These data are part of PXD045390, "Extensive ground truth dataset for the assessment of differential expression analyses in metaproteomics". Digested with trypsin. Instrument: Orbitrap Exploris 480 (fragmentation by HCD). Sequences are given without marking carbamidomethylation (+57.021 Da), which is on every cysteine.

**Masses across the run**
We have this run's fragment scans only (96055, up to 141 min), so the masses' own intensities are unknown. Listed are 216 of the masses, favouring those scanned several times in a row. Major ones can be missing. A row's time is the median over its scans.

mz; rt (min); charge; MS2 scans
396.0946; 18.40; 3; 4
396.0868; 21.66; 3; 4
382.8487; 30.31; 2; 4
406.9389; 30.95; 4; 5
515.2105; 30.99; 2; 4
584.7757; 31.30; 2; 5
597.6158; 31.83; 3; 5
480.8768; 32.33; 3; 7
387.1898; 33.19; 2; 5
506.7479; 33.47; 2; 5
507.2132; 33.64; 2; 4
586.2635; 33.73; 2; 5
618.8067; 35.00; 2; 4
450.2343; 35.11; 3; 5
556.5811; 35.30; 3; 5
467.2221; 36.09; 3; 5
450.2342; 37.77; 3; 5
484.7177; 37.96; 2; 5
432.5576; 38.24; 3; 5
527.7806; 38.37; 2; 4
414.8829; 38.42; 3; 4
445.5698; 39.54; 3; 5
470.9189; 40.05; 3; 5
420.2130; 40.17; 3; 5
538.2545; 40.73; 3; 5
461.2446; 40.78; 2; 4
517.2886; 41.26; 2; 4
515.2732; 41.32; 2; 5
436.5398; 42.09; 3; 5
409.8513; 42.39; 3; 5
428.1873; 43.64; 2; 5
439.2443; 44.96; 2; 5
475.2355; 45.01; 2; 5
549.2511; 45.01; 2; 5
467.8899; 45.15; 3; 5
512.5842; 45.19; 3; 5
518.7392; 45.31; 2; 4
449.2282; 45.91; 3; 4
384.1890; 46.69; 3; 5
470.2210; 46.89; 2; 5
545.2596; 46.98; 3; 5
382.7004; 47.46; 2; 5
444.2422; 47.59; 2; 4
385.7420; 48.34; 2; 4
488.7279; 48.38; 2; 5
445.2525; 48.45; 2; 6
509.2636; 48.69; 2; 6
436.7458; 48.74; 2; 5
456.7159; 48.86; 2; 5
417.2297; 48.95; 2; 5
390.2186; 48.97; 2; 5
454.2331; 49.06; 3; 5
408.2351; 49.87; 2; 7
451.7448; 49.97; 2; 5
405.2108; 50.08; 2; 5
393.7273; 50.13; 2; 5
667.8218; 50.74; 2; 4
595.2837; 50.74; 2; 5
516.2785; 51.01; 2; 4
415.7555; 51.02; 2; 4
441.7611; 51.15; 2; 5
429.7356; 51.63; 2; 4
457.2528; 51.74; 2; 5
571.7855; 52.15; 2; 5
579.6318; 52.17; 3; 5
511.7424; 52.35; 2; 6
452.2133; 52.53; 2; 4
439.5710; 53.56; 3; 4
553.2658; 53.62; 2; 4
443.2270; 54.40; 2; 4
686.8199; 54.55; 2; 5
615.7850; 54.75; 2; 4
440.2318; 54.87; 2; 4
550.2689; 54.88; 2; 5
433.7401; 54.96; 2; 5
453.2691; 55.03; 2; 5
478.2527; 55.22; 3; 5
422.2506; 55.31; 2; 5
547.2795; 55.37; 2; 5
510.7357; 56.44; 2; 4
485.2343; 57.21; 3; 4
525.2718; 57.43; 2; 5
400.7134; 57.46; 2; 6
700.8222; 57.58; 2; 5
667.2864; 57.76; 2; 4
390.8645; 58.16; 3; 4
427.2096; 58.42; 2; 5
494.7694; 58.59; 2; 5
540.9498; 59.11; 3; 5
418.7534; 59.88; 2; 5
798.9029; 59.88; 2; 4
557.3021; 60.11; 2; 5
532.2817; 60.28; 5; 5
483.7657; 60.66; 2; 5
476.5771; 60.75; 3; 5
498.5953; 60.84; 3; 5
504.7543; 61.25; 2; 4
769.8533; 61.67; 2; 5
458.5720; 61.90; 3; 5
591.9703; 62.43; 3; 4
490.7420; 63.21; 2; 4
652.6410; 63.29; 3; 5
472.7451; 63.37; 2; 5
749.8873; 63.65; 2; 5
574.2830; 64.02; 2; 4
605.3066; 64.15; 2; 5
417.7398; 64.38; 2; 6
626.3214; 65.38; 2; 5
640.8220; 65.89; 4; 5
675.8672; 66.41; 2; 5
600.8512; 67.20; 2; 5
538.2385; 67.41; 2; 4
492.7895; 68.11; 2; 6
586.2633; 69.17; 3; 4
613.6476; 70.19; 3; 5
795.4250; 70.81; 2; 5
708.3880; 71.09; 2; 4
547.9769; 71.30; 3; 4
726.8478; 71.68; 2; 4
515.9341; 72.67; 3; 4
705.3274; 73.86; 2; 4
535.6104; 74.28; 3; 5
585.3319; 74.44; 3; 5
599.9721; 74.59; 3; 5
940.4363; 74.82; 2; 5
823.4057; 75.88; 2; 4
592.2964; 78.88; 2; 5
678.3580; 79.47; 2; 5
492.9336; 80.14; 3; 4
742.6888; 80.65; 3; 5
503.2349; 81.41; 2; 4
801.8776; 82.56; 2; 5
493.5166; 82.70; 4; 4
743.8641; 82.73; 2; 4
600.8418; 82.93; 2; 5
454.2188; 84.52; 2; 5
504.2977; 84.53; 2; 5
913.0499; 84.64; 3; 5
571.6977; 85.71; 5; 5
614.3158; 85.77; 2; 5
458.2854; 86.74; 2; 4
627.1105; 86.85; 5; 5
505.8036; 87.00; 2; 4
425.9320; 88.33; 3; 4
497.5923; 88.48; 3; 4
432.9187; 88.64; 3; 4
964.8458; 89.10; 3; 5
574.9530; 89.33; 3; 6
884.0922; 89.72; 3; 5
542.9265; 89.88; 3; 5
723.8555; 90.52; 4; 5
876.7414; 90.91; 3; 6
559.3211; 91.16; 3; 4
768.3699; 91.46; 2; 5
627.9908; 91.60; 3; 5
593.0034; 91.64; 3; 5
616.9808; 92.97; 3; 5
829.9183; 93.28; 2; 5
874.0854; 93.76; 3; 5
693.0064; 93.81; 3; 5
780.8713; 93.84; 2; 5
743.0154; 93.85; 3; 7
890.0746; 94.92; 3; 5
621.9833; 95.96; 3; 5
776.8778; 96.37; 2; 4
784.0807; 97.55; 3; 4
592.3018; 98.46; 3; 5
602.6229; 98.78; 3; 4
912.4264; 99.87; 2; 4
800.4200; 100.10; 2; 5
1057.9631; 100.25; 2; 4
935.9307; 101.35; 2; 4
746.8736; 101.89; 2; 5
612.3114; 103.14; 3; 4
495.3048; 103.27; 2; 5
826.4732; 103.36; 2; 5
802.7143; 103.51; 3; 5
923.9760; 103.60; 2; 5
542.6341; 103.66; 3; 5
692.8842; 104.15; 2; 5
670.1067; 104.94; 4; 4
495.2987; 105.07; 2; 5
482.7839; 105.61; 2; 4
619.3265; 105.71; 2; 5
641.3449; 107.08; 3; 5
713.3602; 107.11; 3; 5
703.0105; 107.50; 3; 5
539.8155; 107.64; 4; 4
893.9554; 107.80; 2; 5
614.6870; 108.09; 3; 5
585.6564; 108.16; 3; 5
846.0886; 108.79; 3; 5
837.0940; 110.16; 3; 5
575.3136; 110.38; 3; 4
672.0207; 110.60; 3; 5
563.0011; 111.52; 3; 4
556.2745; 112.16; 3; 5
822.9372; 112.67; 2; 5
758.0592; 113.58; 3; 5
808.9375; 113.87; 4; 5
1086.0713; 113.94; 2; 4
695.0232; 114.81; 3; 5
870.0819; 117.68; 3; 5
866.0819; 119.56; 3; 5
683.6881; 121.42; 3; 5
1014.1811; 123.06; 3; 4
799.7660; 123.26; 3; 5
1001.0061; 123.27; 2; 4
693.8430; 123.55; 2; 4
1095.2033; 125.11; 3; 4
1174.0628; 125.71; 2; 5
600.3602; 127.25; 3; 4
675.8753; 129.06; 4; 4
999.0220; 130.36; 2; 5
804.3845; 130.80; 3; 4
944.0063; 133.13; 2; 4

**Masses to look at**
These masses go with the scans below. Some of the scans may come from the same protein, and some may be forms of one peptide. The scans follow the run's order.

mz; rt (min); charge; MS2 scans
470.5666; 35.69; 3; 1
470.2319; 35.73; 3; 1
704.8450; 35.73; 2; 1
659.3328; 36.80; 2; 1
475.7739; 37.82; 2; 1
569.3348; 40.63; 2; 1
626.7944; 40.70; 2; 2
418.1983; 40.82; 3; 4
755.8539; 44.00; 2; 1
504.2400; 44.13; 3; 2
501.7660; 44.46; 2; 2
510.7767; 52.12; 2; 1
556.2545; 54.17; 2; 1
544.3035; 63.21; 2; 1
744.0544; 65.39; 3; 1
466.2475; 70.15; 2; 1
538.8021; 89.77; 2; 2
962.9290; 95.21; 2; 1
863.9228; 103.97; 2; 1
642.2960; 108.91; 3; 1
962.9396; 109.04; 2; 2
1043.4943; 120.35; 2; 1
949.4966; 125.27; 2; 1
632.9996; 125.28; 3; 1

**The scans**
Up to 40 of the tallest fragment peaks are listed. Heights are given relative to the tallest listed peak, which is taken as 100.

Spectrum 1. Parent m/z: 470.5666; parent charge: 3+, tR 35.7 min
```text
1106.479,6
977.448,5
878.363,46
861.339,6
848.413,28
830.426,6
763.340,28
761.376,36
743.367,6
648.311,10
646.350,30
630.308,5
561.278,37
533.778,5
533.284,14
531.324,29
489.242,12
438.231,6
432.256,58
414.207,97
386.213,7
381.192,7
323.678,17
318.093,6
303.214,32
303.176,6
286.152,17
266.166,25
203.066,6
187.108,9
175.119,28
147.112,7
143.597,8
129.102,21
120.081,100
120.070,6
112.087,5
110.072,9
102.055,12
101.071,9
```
Fragment ions:
- 175.119: y1 +R
- 303.214: y2 +K
- 432.256: y3 +E
- 531.324: y4 +V
- 266.166: y4(2+)
- 646.350: y5 +D
- 323.678: y5(2+)
- 761.376: y6 +D
- 381.192: y6(2+)
- 848.413: y7 +S
- 286.152: b2 +RE
- 414.207: b3 +Q
- 561.278: b4 +F
- 648.311: b5 +S
- 763.340: b6 +D
- 878.363: b7 +D
- 1106.479: b9 +VE
- 143.597: y2-NH3(2+)
- 743.367: y6-H2O
- 489.242: y8-H2O(2+)
- 630.308: b5-H2O
- 861.339: b7-NH3
- 386.213: a3
- 533.284: a4
- 203.066: internal SD
- 318.093: internal SDD
- 101.071: imm(Q)
- 102.055: imm(E)
- 112.087: imm(R-NH3)
- 120.081: imm(F)
Leading candidate: REQFSDDVEKR with an M+1 precursor (very strong)
From: PrkA protein kinase (prkA, Q1ME64, Rhizobium johnstonii)

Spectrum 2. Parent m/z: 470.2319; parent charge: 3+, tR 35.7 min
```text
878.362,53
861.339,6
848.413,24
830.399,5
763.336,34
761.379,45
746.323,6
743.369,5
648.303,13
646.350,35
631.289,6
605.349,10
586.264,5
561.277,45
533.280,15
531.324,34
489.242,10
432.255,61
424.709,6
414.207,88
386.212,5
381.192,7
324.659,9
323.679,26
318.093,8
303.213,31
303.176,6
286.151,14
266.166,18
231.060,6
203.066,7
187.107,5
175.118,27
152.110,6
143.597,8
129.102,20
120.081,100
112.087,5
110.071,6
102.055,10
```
Fragment ions:
- 175.118: y1 +R
- 303.213: y2 +K
- 152.110: y2(2+)
- 432.255: y3 +E
- 531.324: y4 +V
- 266.166: y4(2+)
- 646.350: y5 +D
- 323.679: y5(2+)
- 761.379: y6 +D
- 381.192: y6(2+)
- 848.413: y7 +S
- 424.709: y7(2+)
- 286.151: b2 +RE
- 414.207: b3 +Q
- 561.277: b4 +F
- 648.303: b5 +S
- 324.659: b5(2+)
- 763.336: b6 +D
- 878.362: b7 +D
- 143.597: y2-NH3(2+)
- 743.369: y6-H2O
- 830.399: y7-H2O
- 489.242: y8-H2O(2+)
- 631.289: b5-NH3
- 861.339: b7-NH3
- 386.212: a3
- 533.280: a4
- 203.066: internal SD
- 231.060: internal DD
- 318.093: internal SDD
- 102.055: imm(E)
- 112.087: imm(R-NH3)
- 120.081: imm(F)
Leading candidate: REQFSDDVEKR (very strong)
From: PrkA protein kinase (prkA, Q1ME64, Rhizobium johnstonii)

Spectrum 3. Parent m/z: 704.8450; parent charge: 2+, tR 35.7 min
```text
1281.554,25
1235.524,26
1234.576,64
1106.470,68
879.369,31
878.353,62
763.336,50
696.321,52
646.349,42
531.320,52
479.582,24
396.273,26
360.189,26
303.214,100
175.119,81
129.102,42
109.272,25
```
Same neutral mass as scan 2, at another charge and at about the same time. Recurring here: that scan's b6, b7, y1, y2, y4 and y5.
Fragment ions:
- 175.119: y1 +R
- 303.214: y2 +K
- 531.320: y4 +VE
- 646.349: y5 +D
- 763.336: b6
- 878.353: b7 +D
- 1106.470: b9 +VE
- 1234.576: b10 +K
- 696.321: precursor-NH3(2+)
Leading candidate: REQFSDDVEKR (strong)
From: PrkA protein kinase (prkA, Q1ME64, Rhizobium johnstonii)

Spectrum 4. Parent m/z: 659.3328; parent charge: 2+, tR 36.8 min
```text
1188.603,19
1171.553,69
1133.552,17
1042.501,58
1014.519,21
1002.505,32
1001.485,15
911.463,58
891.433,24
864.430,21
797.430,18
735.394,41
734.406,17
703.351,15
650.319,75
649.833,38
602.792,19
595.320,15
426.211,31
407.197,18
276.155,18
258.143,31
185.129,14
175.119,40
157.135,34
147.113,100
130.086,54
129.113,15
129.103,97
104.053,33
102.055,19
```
Fragment ions:
- 147.113: y1 +K
- 276.155: y2 +E
- 407.197: y3 +M
- 1133.552: y10
- 602.792: y11(2+) +A
- 185.129: b2 +LA
- 797.430: b8
- 911.463: b9 +N
- 1042.501: b10 +M
- 1171.553: b11 +E
- 129.103: y1-H2O
- 130.086: y1-NH3
- 258.143: y2-H2O
- 157.135: a2
- 1014.519: a10
- 650.319: precursor-H2O(2+)
- 102.055: imm(E)
- 104.053: imm(M)
- 129.113: imm(R)
Leading candidate: LAGVRGENNMEK (strong)
From: PTS phosphotransferase system component IIA (RL0033, Q1MNC4, Rhizobium johnstonii)

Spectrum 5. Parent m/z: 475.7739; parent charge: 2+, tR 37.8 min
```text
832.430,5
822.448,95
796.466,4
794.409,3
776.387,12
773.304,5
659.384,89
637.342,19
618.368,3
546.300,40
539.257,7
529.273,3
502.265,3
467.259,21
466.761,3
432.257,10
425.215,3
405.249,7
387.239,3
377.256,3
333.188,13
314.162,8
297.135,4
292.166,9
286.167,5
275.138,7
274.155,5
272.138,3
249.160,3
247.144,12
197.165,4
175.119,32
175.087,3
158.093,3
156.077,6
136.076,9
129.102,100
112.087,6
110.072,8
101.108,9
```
Fragment ions:
- 175.119: y1 +R
- 333.188: y3 +AS
- 432.257: y4 +V
- 546.300: y5 +N
- 659.384: y6 +I
- 822.448: y7 +Y
- 292.166: b2 +KY
- 405.249: b3 +I
- 618.368: b5 +NV
- 158.093: y1-NH3
- 529.273: y5-NH3
- 274.155: b2-H2O
- 275.138: b2-NH3
- 387.239: b3-H2O
- 502.265: b4-NH3
- 101.108: a1
- 377.256: a3
- 467.259: precursor-NH3(2+)
- 112.087: imm(R-NH3)
- 136.076: imm(Y)
Leading candidate: KYINVASR (very strong)
From: PTS phosphotransferase system component IIA (RL0033, Q1MNC4, Rhizobium johnstonii)

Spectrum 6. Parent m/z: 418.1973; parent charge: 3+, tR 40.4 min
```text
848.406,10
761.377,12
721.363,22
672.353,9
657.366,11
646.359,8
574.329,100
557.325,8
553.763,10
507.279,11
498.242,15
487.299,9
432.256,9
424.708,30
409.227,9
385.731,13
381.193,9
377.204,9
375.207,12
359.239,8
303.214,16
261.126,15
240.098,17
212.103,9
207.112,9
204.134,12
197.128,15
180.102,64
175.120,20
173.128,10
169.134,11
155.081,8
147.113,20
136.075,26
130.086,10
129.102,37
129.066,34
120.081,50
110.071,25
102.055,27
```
Compared with scan 2, the neutral mass is about 156.10 Da lighter. Shared peaks include scan 2's y1, y2, y3, y6, y6(2+), y7 and y7(2+).
Fragment ions:
- 175.120: y1 +R
- 303.214: y2 +K
- 432.256: y3 +E
- 761.377: y6 +DDV
- 381.193: y6(2+)
- 848.406: y7 +S
- 424.708: y7(2+)
- 498.242: y8(2+) +F
- 553.763: y9-NH3(2+)
- 240.098: b2-H2O
- 102.055: a1
- 120.081: imm(F)
Leading candidate: EQFSDDVEKR (very strong)
From: PrkA protein kinase (prkA, Q1ME64, Rhizobium johnstonii)
Looks chimeric with: LM[+15.9949]SQALR, charge 2, m/z 417.73; its peaks: b2 261.126, y3 359.239, y4 487.299, y5 574.329, y6 721.363

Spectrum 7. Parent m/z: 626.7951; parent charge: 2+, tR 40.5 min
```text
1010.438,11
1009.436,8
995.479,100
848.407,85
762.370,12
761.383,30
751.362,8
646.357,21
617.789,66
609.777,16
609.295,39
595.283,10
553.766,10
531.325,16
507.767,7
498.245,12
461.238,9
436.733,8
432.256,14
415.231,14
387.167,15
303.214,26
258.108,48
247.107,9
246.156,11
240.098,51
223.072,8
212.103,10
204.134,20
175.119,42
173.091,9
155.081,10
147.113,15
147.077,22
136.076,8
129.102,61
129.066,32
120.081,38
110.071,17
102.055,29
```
Same neutral mass as scan 6, in a different charge state and at about the same time. Recurring here: that scan's y1, y2, y3, y6, y7 and y8(2+).
Fragment ions:
- 175.119: y1 +R
- 303.214: y2 +K
- 432.256: y3 +E
- 531.325: y4 +V
- 646.357: y5 +D
- 761.383: y6 +D
- 848.407: y7 +S
- 995.479: y8 +F
- 498.245: y8(2+)
- 258.108: b2 +EQ
- 415.231: y3-NH3
- 240.098: b2-H2O
- 387.167: b3-H2O
- 102.055: a1
- 617.789: precursor-H2O(2+)
- 120.081: imm(F)
Leading candidate: EQFSDDVEKR (very strong)
From: PrkA protein kinase (prkA, Q1ME64, Rhizobium johnstonii)

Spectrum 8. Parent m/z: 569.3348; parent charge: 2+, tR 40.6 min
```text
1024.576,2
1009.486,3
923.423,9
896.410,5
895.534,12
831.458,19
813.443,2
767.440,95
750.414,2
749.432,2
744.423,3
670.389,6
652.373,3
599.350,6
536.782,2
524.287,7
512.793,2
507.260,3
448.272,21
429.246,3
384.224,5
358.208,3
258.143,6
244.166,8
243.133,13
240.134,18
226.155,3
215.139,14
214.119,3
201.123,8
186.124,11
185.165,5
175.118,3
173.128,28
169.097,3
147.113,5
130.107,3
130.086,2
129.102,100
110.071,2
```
Fragment ions:
- 147.113: y1 +K
- 244.166: y2 +P
- 358.208: y3 +N
- 429.246: y4 +A
- 599.350: y6 +GI
- 670.389: y7 +A
- 767.440: y8 +P
- 384.224: y8(2+)
- 895.534: y9 +K
- 448.272: y9(2+)
- 1024.576: y10 +E
- 512.793: y10(2+)
- 243.133: b2 +IE
- 129.102: y1-H2O
- 130.086: y1-NH3
- 226.155: y2-H2O
- 750.414: y8-NH3
- 215.139: a2
- 169.097: internal PA
- 240.134: internal EK-H2O
- 258.143: internal EK
- 130.107: y1-H2O 13C
Leading candidate: IEKPAGIANPK (very strong)
From: PrkA protein kinase (prkA, Q1ME64, Rhizobium johnstonii)

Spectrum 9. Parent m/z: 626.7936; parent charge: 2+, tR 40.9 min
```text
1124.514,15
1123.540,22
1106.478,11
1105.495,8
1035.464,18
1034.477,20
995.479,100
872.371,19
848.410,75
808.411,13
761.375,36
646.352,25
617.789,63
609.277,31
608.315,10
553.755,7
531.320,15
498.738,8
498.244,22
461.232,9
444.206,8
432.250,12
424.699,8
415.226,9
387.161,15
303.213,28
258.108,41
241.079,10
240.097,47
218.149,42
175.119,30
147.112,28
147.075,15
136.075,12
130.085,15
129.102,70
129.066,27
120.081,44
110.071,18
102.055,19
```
The same neutral mass as scan 6, at another charge and at about the same time. The peaks in common include that scan's y1, y2, y3, y6, y7 and y8(2+).
Fragment ions:
- 175.119: y1 +R
- 303.213: y2 +K
- 432.250: y3 +E
- 531.320: y4 +V
- 646.352: y5 +D
- 761.375: y6 +D
- 848.410: y7 +S
- 995.479: y8 +F
- 498.244: y8(2+)
- 1123.540: y9 +Q
- 258.108: b2 +EQ
- 415.226: y3-NH3
- 553.755: y9-NH3(2+)
- 240.097: b2-H2O
- 241.079: b2-NH3
- 387.161: b3-H2O
- 102.055: a1
- 617.789: precursor-H2O(2+)
- 120.081: imm(F)
Leading candidate: EQFSDDVEKR (very strong)
From: PrkA protein kinase (prkA, Q1ME64, Rhizobium johnstonii)

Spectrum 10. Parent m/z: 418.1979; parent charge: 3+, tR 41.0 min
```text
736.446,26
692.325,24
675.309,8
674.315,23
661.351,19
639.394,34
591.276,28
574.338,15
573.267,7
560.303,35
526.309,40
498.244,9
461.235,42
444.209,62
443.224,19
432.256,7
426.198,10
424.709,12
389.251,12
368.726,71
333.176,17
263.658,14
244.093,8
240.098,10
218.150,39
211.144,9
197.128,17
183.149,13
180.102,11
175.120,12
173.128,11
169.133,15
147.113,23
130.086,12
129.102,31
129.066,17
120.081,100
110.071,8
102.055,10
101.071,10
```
The same neutral mass as scan 9, at another charge and at about the same time. The peaks in common include scan 9's y1, y3 and y8(2+).
Fragment ions:
- 175.120: y1 +R
- 432.256: y3 +EK
- 424.709: y7(2+)
- 498.244: y8(2+) +F
- 240.098: b2-H2O
- 102.055: a1
- 101.071: imm(Q)
- 120.081: imm(F)
Leading candidate: EQFSDDVEKR (strong)
From: PrkA protein kinase (prkA, Q1ME64, Rhizobium johnstonii)
Looks chimeric with: KGEEFTVQDAK, charge 3, m/z 417.88; its peaks: y1 147.113, y2 218.150, y3 333.176, b4 444.209, y4 461.235, y5 560.303, b5 591.276, y6 661.351, b6 692.325

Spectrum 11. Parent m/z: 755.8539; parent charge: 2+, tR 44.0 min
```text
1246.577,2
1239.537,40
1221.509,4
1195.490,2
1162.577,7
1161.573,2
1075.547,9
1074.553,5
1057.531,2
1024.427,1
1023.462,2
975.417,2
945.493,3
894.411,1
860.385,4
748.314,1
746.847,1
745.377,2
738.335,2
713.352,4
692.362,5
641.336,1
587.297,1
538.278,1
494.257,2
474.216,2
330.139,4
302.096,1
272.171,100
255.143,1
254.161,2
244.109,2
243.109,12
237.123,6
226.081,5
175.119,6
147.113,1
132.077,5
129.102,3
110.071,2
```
Fragment ions:
- 175.119: y1 +R
- 272.171: y2 +P
- 745.377: y6
- 945.493: y8 +SL
- 1074.553: y9 +E
- 1246.577: y11 +DG
- 894.411: b8
- 1023.462: b9 +E
- 1239.537: b11 +TD
- 254.161: y2-H2O
- 255.143: y2-NH3
- 1057.531: y9-NH3
- 748.314: b7-H2O
- 1221.509: b11-H2O
- 237.123: a2
- 746.847: precursor-H2O(2+)
- 302.096: internal DGE
- 474.216: internal KETD
Leading candidate: TYDGESLKETDPR (very strong)
From: PrkA protein kinase (prkA, Q1ME64, Rhizobium johnstonii)

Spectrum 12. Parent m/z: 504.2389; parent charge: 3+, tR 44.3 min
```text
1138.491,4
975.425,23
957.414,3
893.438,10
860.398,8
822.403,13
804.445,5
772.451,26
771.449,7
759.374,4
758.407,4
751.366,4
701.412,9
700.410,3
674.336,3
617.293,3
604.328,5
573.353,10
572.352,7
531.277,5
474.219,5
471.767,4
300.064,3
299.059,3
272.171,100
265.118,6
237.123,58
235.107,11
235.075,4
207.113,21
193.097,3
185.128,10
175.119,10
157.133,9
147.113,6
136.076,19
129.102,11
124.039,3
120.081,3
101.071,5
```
Fragment ions:
- 175.119: y1 +R
- 272.171: y2 +P
- 617.293: y5 +ETD
- 265.118: b2 +TY
- 237.123: a2
- 474.219: internal KETD
- 136.076: imm(Y)
Leading candidate: TYDGESLKETDPR (strong)
From: PrkA protein kinase (prkA, Q1ME64, Rhizobium johnstonii)
Looks chimeric with: IAAM[+15.9949]ESAGIK, charge 2, m/z 503.76; its peaks: y1 147.113, b2 185.128, y6 604.328, y7 751.366, y8 822.403, y9 893.438

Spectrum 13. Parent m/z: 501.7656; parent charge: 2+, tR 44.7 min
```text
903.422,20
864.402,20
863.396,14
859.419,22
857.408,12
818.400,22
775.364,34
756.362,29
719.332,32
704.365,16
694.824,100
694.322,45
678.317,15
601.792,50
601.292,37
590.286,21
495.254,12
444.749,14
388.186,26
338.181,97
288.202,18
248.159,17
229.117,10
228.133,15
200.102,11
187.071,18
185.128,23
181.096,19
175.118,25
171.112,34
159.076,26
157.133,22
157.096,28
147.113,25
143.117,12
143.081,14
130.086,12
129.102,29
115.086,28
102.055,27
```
Fragment ions:
- 175.118: y1 +R
- 590.286: y6
- 719.332: y7 +E
- 818.400: y8 +V
- 185.128: b2 +AL
- 157.133: a2
- 102.055: imm(E)
Leading candidate: ALVEASEAGR (strong)
From: PTS phosphotransferase system component IIA (RL0033, Q1MNC4, Rhizobium johnstonii)

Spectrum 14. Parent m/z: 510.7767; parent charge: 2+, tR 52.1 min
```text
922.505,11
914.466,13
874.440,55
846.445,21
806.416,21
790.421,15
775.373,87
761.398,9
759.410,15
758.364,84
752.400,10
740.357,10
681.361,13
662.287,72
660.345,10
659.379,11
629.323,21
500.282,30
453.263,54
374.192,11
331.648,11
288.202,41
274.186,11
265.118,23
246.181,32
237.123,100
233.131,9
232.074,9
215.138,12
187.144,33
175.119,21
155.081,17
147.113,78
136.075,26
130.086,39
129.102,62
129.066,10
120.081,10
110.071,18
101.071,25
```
Fragment ions:
- 147.113: y1 +K
- 246.181: y2 +V
- 453.263: y7(2+)
- 662.287: b5
- 331.648: b5(2+)
- 775.373: b6 +I
- 874.440: b7 +V
- 129.102: y1-H2O
- 130.086: y1-NH3
- 846.445: a7
- 120.081: imm(F)
Leading candidate: DFRNEIVK (very strong)
From: PrkA protein kinase (prkA, Q1ME64, Rhizobium johnstonii)

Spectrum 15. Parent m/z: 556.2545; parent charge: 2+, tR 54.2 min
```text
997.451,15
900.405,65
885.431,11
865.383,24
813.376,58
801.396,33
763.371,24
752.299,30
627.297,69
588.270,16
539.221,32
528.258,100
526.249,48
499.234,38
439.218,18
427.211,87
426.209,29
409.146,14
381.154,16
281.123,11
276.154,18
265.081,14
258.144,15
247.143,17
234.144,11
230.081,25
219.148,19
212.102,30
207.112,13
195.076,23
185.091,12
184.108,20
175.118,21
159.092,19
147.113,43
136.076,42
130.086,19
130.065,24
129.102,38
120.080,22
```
Fragment ions:
- 147.113: y1 +K
- 276.154: y2 +E
- 439.218: y3 +Y
- 526.249: y4 +S
- 627.297: y5 +T
- 813.376: y6 +W
- 900.405: y7 +S
- 997.451: y8 +P
- 499.234: y8(2+)
- 212.102: b2 +NP
- 129.102: y1-H2O
- 130.086: y1-NH3
- 258.144: y2-H2O
- 195.076: b2-NH3
- 281.123: b3-H2O
- 184.108: a2
- 185.091: internal PS
- 136.076: imm(Y)
- 159.092: imm(W)
Leading candidate: NPSWTSYEK (very strong)
From: PrkA protein kinase (prkA, Q1ME64, Rhizobium johnstonii)

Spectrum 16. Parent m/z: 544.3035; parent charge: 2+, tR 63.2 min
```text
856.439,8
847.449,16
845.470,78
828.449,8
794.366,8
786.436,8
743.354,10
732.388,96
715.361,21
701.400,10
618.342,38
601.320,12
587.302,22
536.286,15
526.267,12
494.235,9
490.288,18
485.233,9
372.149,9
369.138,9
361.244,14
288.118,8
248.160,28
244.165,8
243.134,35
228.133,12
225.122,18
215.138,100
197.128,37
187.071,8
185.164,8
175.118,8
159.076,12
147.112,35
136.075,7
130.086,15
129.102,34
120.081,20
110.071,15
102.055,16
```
Fragment ions:
- 147.112: y1 +K
- 248.160: y2 +T
- 361.244: y3 +L
- 490.288: y4 +E
- 618.342: y5 +Q
- 732.388: y6 +N
- 845.470: y7 +L
- 243.134: b2 +EL
- 129.102: y1-H2O
- 130.086: y1-NH3
- 601.320: y5-NH3
- 715.361: y6-NH3
- 828.449: y7-NH3
- 225.122: b2-H2O
- 102.055: a1
- 215.138: a2
- 228.133: internal LN
- 372.149: internal NQE
- 485.233: internal LNQE
Leading candidate: ELLNQELTK (very strong)
From: PrkA protein kinase (prkA, Q1ME64, Rhizobium johnstonii)

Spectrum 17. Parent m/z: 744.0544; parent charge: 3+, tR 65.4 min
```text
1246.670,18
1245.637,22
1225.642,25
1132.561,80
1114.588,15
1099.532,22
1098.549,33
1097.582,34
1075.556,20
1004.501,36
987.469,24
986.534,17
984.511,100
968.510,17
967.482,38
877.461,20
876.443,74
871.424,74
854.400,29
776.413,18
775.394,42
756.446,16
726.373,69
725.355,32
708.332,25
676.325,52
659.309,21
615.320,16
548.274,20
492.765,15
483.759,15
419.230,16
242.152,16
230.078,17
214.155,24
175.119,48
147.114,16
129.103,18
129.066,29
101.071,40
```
Fragment ions: -
Leading candidate: no confident match

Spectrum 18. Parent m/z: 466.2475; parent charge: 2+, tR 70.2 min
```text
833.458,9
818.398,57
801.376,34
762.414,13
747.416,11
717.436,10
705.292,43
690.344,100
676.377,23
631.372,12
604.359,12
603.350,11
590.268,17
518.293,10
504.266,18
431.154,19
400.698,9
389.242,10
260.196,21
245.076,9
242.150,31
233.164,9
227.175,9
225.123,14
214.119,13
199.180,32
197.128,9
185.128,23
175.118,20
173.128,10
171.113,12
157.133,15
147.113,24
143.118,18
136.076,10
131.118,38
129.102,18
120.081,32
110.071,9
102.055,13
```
Fragment ions:
- 147.113: y1 +K
- 260.196: y2 +I
- 389.242: y3 +E
- 504.266: y4 +D
- 690.344: y5 +W
- 818.398: y6 +Q
- 242.150: b2 +IQ
- 129.102: y1-H2O
- 801.376: y6-NH3
- 400.698: y6-H2O(2+)
- 225.123: b2-NH3
- 431.154: internal WDE
- 102.055: imm(E)
Leading candidate: IQWDEIK (very strong)
From: Nucleoside triphosphate pyrophosphohydrolase (RL2286, Q1MGY9, Rhizobium johnstonii)

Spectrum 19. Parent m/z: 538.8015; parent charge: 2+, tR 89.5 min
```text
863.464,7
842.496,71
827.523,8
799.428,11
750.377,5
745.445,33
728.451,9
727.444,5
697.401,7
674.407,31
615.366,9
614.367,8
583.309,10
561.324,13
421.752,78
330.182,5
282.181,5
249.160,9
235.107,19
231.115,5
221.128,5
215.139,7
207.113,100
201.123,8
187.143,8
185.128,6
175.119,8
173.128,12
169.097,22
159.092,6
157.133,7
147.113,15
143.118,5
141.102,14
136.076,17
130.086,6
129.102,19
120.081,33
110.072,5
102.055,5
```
Fragment ions:
- 147.113: y1 +K
- 561.324: y5
- 674.407: y6 +L
- 745.445: y7 +A
- 842.496: y8 +P
- 421.752: y8(2+)
- 235.107: b2 +SF
- 129.102: y1-H2O
- 130.086: y1-NH3
- 207.113: a2
- 141.102: internal PA-CO
- 157.133: internal AL-CO
- 169.097: internal PA
- 185.128: internal AL
- 187.143: internal LT-CO
- 215.139: internal LT
- 282.181: internal PAL
- 583.309: internal PALTEA
- 102.055: imm(E)
- 120.081: imm(F)
Leading candidate: SFPALTEALK (very strong)
From: Nucleoside triphosphate pyrophosphohydrolase (RL2286, Q1MGY9, Rhizobium johnstonii)

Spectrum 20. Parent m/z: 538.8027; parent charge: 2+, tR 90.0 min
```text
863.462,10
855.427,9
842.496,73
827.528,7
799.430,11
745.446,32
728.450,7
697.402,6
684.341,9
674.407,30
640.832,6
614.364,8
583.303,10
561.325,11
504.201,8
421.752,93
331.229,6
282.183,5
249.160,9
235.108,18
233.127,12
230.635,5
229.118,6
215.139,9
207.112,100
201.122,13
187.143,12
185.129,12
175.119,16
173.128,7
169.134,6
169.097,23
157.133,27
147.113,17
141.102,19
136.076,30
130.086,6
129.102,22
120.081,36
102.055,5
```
Same precursor as scan 19 and at about the same time. The peaks in common include that scan's b2, y1, y5, y6, y7, y8 and y8(2+).
Fragment ions:
- 147.113: y1 +K
- 561.325: y5
- 674.407: y6 +L
- 745.446: y7 +A
- 842.496: y8 +P
- 421.752: y8(2+)
- 235.108: b2 +SF
- 129.102: y1-H2O
- 130.086: y1-NH3
- 207.112: a2
- 141.102: internal PA-CO
- 157.133: internal AL-CO
- 169.097: internal PA
- 185.129: internal AL
- 187.143: internal LT-CO
- 215.139: internal LT
- 282.183: internal PAL
- 102.055: imm(E)
- 120.081: imm(F)
Leading candidate: SFPALTEALK (very strong)
From: Nucleoside triphosphate pyrophosphohydrolase (RL2286, Q1MGY9, Rhizobium johnstonii)

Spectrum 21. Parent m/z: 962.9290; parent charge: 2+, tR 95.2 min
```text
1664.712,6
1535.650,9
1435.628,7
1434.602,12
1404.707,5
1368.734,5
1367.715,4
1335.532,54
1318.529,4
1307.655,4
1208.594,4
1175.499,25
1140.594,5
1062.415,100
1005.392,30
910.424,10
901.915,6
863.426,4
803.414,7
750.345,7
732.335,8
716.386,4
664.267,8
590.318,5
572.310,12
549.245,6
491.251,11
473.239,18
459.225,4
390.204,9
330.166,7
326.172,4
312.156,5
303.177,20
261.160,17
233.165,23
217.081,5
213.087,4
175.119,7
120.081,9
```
Fragment ions:
- 175.119: y1 +R
- 303.177: y2 +Q
- 549.245: y4 +MD
- 664.267: y5 +D
- 1005.392: y8 +PED
- 1062.415: y9 +G
- 1175.499: y10 +I
- 1335.532: y11 +C
- 1434.602: y12 +V
- 1535.650: y13 +T
- 261.160: b2 +FI
- 390.204: b3 +E
- 491.251: b4 +T
- 590.318: b5 +V
- 750.345: b6 +C
- 863.426: b7 +I
- 473.239: b4-H2O
- 572.310: b5-H2O
- 732.335: b6-H2O
- 233.165: a2
- 312.156: internal ETV-H2O
- 330.166: internal ETV
- 120.081: imm(F)
Leading candidate: FIETVCIGPEDDMDQR (very strong)
From: PTS phosphotransferase system component IIA (RL0033, Q1MNC4, Rhizobium johnstonii)

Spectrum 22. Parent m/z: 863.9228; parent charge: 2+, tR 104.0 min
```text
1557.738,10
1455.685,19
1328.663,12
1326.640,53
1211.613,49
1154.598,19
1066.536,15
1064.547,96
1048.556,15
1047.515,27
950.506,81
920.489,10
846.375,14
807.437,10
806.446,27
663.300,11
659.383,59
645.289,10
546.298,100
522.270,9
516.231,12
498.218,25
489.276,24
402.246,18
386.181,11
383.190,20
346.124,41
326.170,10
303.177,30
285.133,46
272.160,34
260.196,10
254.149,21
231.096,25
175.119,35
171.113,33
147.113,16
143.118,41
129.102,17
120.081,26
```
Fragment ions:
- 175.119: y1 +R
- 303.177: y2 +Q
- 402.246: y3 +V
- 489.276: y4 +S
- 546.298: y5 +G
- 659.383: y6 +L
- 806.446: y7 +F
- 950.506: y9 +SG
- 1064.547: y10 +N
- 1211.613: y11 +F
- 1326.640: y12 +D
- 1455.685: y13 +E
- 171.113: b2 +GL
- 272.160: b3 +T
- 516.231: b5 +ED
- 663.300: b6 +F
- 1047.515: y10-NH3
- 254.149: b3-H2O
- 383.190: b4-H2O
- 498.218: b5-H2O
- 645.289: b6-H2O
- 143.118: a2
- 231.096: internal TE
- 346.124: internal TED
- 120.081: imm(F)
Leading candidate: GLTEDFNSGFLGSVQR (weak) / GITEDFNSGFLGSVQR (weak)
The I/L forms fit the peaks equally well.
From: Nucleoside triphosphate pyrophosphohydrolase (RL2286, Q1MGY9, Rhizobium johnstonii)

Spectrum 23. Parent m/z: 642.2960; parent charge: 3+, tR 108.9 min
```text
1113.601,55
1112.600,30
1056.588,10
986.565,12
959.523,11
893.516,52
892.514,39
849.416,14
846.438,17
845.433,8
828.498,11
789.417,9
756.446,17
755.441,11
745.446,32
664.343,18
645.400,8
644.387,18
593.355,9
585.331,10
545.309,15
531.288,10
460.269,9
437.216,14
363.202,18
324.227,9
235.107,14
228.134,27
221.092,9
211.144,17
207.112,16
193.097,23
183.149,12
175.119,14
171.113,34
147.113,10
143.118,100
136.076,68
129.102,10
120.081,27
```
Fragment ions:
- 175.119: y1 +R
- 437.216: y3 +FD
- 664.343: y5 +NL
- 849.416: y7 +GQ
- 235.107: b2 +AY
- 207.112: a2
- 120.081: imm(F)
- 136.076: imm(Y)
Leading candidate: AYLESYADYGQNLFDR (strong)
From: PrkA protein kinase (prkA, Q1ME64, Rhizobium johnstonii)
Looks chimeric with: GIGYFTALELAK, charge 2, m/z 641.85; its peaks: y1 147.113, b2 171.113, b3 228.134, y7 745.446, y8 892.514, y10 1112.600

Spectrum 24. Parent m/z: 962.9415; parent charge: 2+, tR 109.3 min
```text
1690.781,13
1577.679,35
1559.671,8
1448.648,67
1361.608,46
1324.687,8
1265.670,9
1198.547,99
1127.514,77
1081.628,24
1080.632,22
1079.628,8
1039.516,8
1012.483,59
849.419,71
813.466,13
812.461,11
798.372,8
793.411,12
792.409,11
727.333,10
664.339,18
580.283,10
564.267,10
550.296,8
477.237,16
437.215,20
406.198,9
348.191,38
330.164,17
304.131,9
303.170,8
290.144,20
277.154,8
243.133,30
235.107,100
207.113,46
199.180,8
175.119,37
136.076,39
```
The same neutral mass as scan 23, at another charge and at about the same time. Recurring here: that scan's b2, y1, y3, y5 and y7.
Fragment ions:
- 175.119: y1 +R
- 290.144: y2 +D
- 437.215: y3 +F
- 550.296: y4 +L
- 664.339: y5 +N
- 792.409: y6 +Q
- 849.419: y7 +G
- 1012.483: y8 +Y
- 1127.514: y9 +D
- 1198.547: y10 +A
- 1361.608: y11 +Y
- 1448.648: y12 +S
- 1577.679: y13 +E
- 1690.781: y14 +L
- 235.107: b2 +AY
- 348.191: b3 +L
- 477.237: b4 +E
- 564.267: b5 +S
- 727.333: b6 +Y
- 798.372: b7 +A
- 1559.671: y13-H2O
- 207.113: a2
- 243.133: internal LE
- 277.154: internal YL
- 330.164: internal LES
- 406.198: internal YLE
- 136.076: imm(Y)
Leading candidate: AYLESYADYGQNLFDR (very strong)
From: PrkA protein kinase (prkA, Q1ME64, Rhizobium johnstonii)

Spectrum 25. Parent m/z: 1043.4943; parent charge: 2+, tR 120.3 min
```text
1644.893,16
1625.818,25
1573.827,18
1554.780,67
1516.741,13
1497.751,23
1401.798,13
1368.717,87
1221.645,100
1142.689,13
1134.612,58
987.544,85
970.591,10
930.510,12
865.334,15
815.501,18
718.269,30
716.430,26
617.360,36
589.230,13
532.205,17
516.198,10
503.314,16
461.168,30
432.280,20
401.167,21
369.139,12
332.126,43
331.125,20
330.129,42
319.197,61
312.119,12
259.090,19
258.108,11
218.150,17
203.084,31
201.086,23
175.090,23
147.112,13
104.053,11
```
Fragment ions:
- 147.112: y1 +K
- 218.150: y2 +A
- 319.197: y3 +T
- 432.280: y4 +I
- 503.314: y5 +A
- 617.360: y6 +N
- 716.430: y7 +V
- 815.501: y8 +V
- 987.544: y10 +GD
- 1134.612: y11 +F
- 1221.645: y12 +S
- 1368.717: y13 +F
- 1497.751: y14 +E
- 1554.780: y15 +G
- 1625.818: y16 +A
- 203.084: b2 +MA
- 332.126: b3 +E
- 461.168: b4 +E
- 532.205: b5 +A
- 589.230: b6 +G
- 718.269: b7 +E
- 865.334: b8 +F
- 175.090: a2
- 201.086: internal AE
- 258.108: internal EAG
- 259.090: internal EE
- 312.119: internal AEE-H2O
- 330.129: internal AEE
- 401.167: internal AEEA
- 104.053: imm(M)
Leading candidate: MAEEAGEFSFGDVVNAITAK (very strong)
From: Nucleoside triphosphate pyrophosphohydrolase (RL2286, Q1MGY9, Rhizobium johnstonii)

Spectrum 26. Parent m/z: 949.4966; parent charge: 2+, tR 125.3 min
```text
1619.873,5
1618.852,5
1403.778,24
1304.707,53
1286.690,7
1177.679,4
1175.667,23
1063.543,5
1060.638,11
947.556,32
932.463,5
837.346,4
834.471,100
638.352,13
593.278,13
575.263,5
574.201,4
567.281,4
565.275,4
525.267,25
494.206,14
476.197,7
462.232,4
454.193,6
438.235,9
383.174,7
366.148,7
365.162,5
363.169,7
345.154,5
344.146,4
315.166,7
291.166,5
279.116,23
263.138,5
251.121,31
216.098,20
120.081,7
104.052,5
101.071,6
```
Fragment ions:
- 291.166: y3 +GSK
- 438.235: y4 +F
- 525.267: y5 +S
- 638.352: y6 +I
- 834.471: y8 +PV
- 947.556: y9 +L
- 1060.638: y10 +L
- 1175.667: y11 +D
- 1304.707: y12 +E
- 1403.778: y13 +V
- 279.116: b2 +MF
- 366.148: b3 +S
- 494.206: b4 +Q
- 593.278: b5 +V
- 837.346: b7 +ED
- 1286.690: y12-H2O
- 476.197: b4-H2O
- 575.263: b5-H2O
- 251.121: a2
- 216.098: internal SQ
- 315.166: internal SQV
- 344.146: internal VED
- 345.154: internal FSQ-H2O
- 363.169: internal FSQ
- 462.232: internal FSQV
- 101.071: imm(Q)
- 104.052: imm(M)
- 120.081: imm(F)
Leading candidate: MFSQVEDLLPVISFGSK with an M+1 precursor (very strong)
From: PrkA protein kinase (prkA, Q1ME64, Rhizobium johnstonii)

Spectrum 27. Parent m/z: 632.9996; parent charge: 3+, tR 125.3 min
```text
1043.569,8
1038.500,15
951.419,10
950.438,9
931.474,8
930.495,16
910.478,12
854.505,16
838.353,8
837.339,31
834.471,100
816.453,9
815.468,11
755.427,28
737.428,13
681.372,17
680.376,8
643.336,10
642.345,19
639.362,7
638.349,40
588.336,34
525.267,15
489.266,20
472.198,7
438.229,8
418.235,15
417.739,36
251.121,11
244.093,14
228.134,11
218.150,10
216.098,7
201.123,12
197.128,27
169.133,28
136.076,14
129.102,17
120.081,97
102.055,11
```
Fragment ions:
- 438.229: y4
- 525.267: y5 +S
- 638.349: y6 +I
- 737.428: y7 +V
- 834.471: y8 +P
- 417.739: y8(2+)
- 588.336: y11(2+) +DLL
- 837.339: b7
- 950.438: b8 +L
- 129.102: y1-H2O
- 816.453: y8-H2O
- 251.121: a2
- 169.133: internal PV-CO
- 197.128: internal PV
- 201.123: internal IS
- 216.098: internal SQ
- 228.134: internal QV
- 102.055: imm(E)
- 120.081: imm(F)
Leading candidate: MFSQVEDLLPVISFGSK (very strong)
From: PrkA protein kinase (prkA, Q1ME64, Rhizobium johnstonii)

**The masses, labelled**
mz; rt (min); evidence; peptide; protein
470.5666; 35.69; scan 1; REQFSDDVEKR with an M+1 precursor; prkA
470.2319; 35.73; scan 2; REQFSDDVEKR; prkA
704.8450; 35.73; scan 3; REQFSDDVEKR; prkA
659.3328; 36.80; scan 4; LAGVRGENNMEK; PTS phosphotransferase system component IIA (Q1MNC4)
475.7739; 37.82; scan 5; KYINVASR; PTS phosphotransferase system component IIA (Q1MNC4)
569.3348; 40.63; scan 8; IEKPAGIANPK; prkA
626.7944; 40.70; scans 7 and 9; EQFSDDVEKR; prkA
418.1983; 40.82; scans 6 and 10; EQFSDDVEKR; prkA
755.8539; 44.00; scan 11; TYDGESLKETDPR; prkA
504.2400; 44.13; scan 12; TYDGESLKETDPR; prkA
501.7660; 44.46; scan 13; ALVEASEAGR; PTS phosphotransferase system component IIA (Q1MNC4)
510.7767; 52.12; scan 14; DFRNEIVK; prkA
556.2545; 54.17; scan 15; NPSWTSYEK; prkA
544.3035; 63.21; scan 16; ELLNQELTK; prkA
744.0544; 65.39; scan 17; unassigned; -
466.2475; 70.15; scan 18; IQWDEIK; Nucleoside triphosphate pyrophosphohydrolase (Q1MGY9)
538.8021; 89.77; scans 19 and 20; SFPALTEALK; Nucleoside triphosphate pyrophosphohydrolase (Q1MGY9)
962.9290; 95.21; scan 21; FIETVCIGPEDDMDQR; PTS phosphotransferase system component IIA (Q1MNC4)
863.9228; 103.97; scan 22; GLTEDFNSGFLGSVQR (I or L uncertain); Nucleoside triphosphate pyrophosphohydrolase (Q1MGY9)
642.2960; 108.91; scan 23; AYLESYADYGQNLFDR; prkA
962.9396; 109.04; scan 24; AYLESYADYGQNLFDR; prkA
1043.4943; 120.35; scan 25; MAEEAGEFSFGDVVNAITAK; Nucleoside triphosphate pyrophosphohydrolase (Q1MGY9)
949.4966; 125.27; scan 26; MFSQVEDLLPVISFGSK with an M+1 precursor; prkA
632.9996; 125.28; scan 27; MFSQVEDLLPVISFGSK; prkA

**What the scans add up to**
- Scans 1, 2, 3, 6, 7, 8, 9, 10, 11, 12, 14, 15, 16, 23, 24, 26 and 27: 9 peptides of PrkA protein kinase (prkA, Q1ME64, Rhizobium johnstonii). These scans cover residues 390-402, 459-469, 493-508, 534-561, 574-582 and 591-607 of its 647 residues.
- Scans 4, 5, 13 and 21: 4 peptides of PTS phosphotransferase system component IIA (RL0033, Q1MNC4, Rhizobium johnstonii). These scans cover residues 29-44 and 99-128 of its 133 residues.
- Scans 18, 19, 20, 22 and 25: 4 peptides of Nucleoside triphosphate pyrophosphohydrolase (RL2286, Q1MGY9, Rhizobium johnstonii). These scans cover residues 75-94, 116-122 and 137-162 of its 279 residues.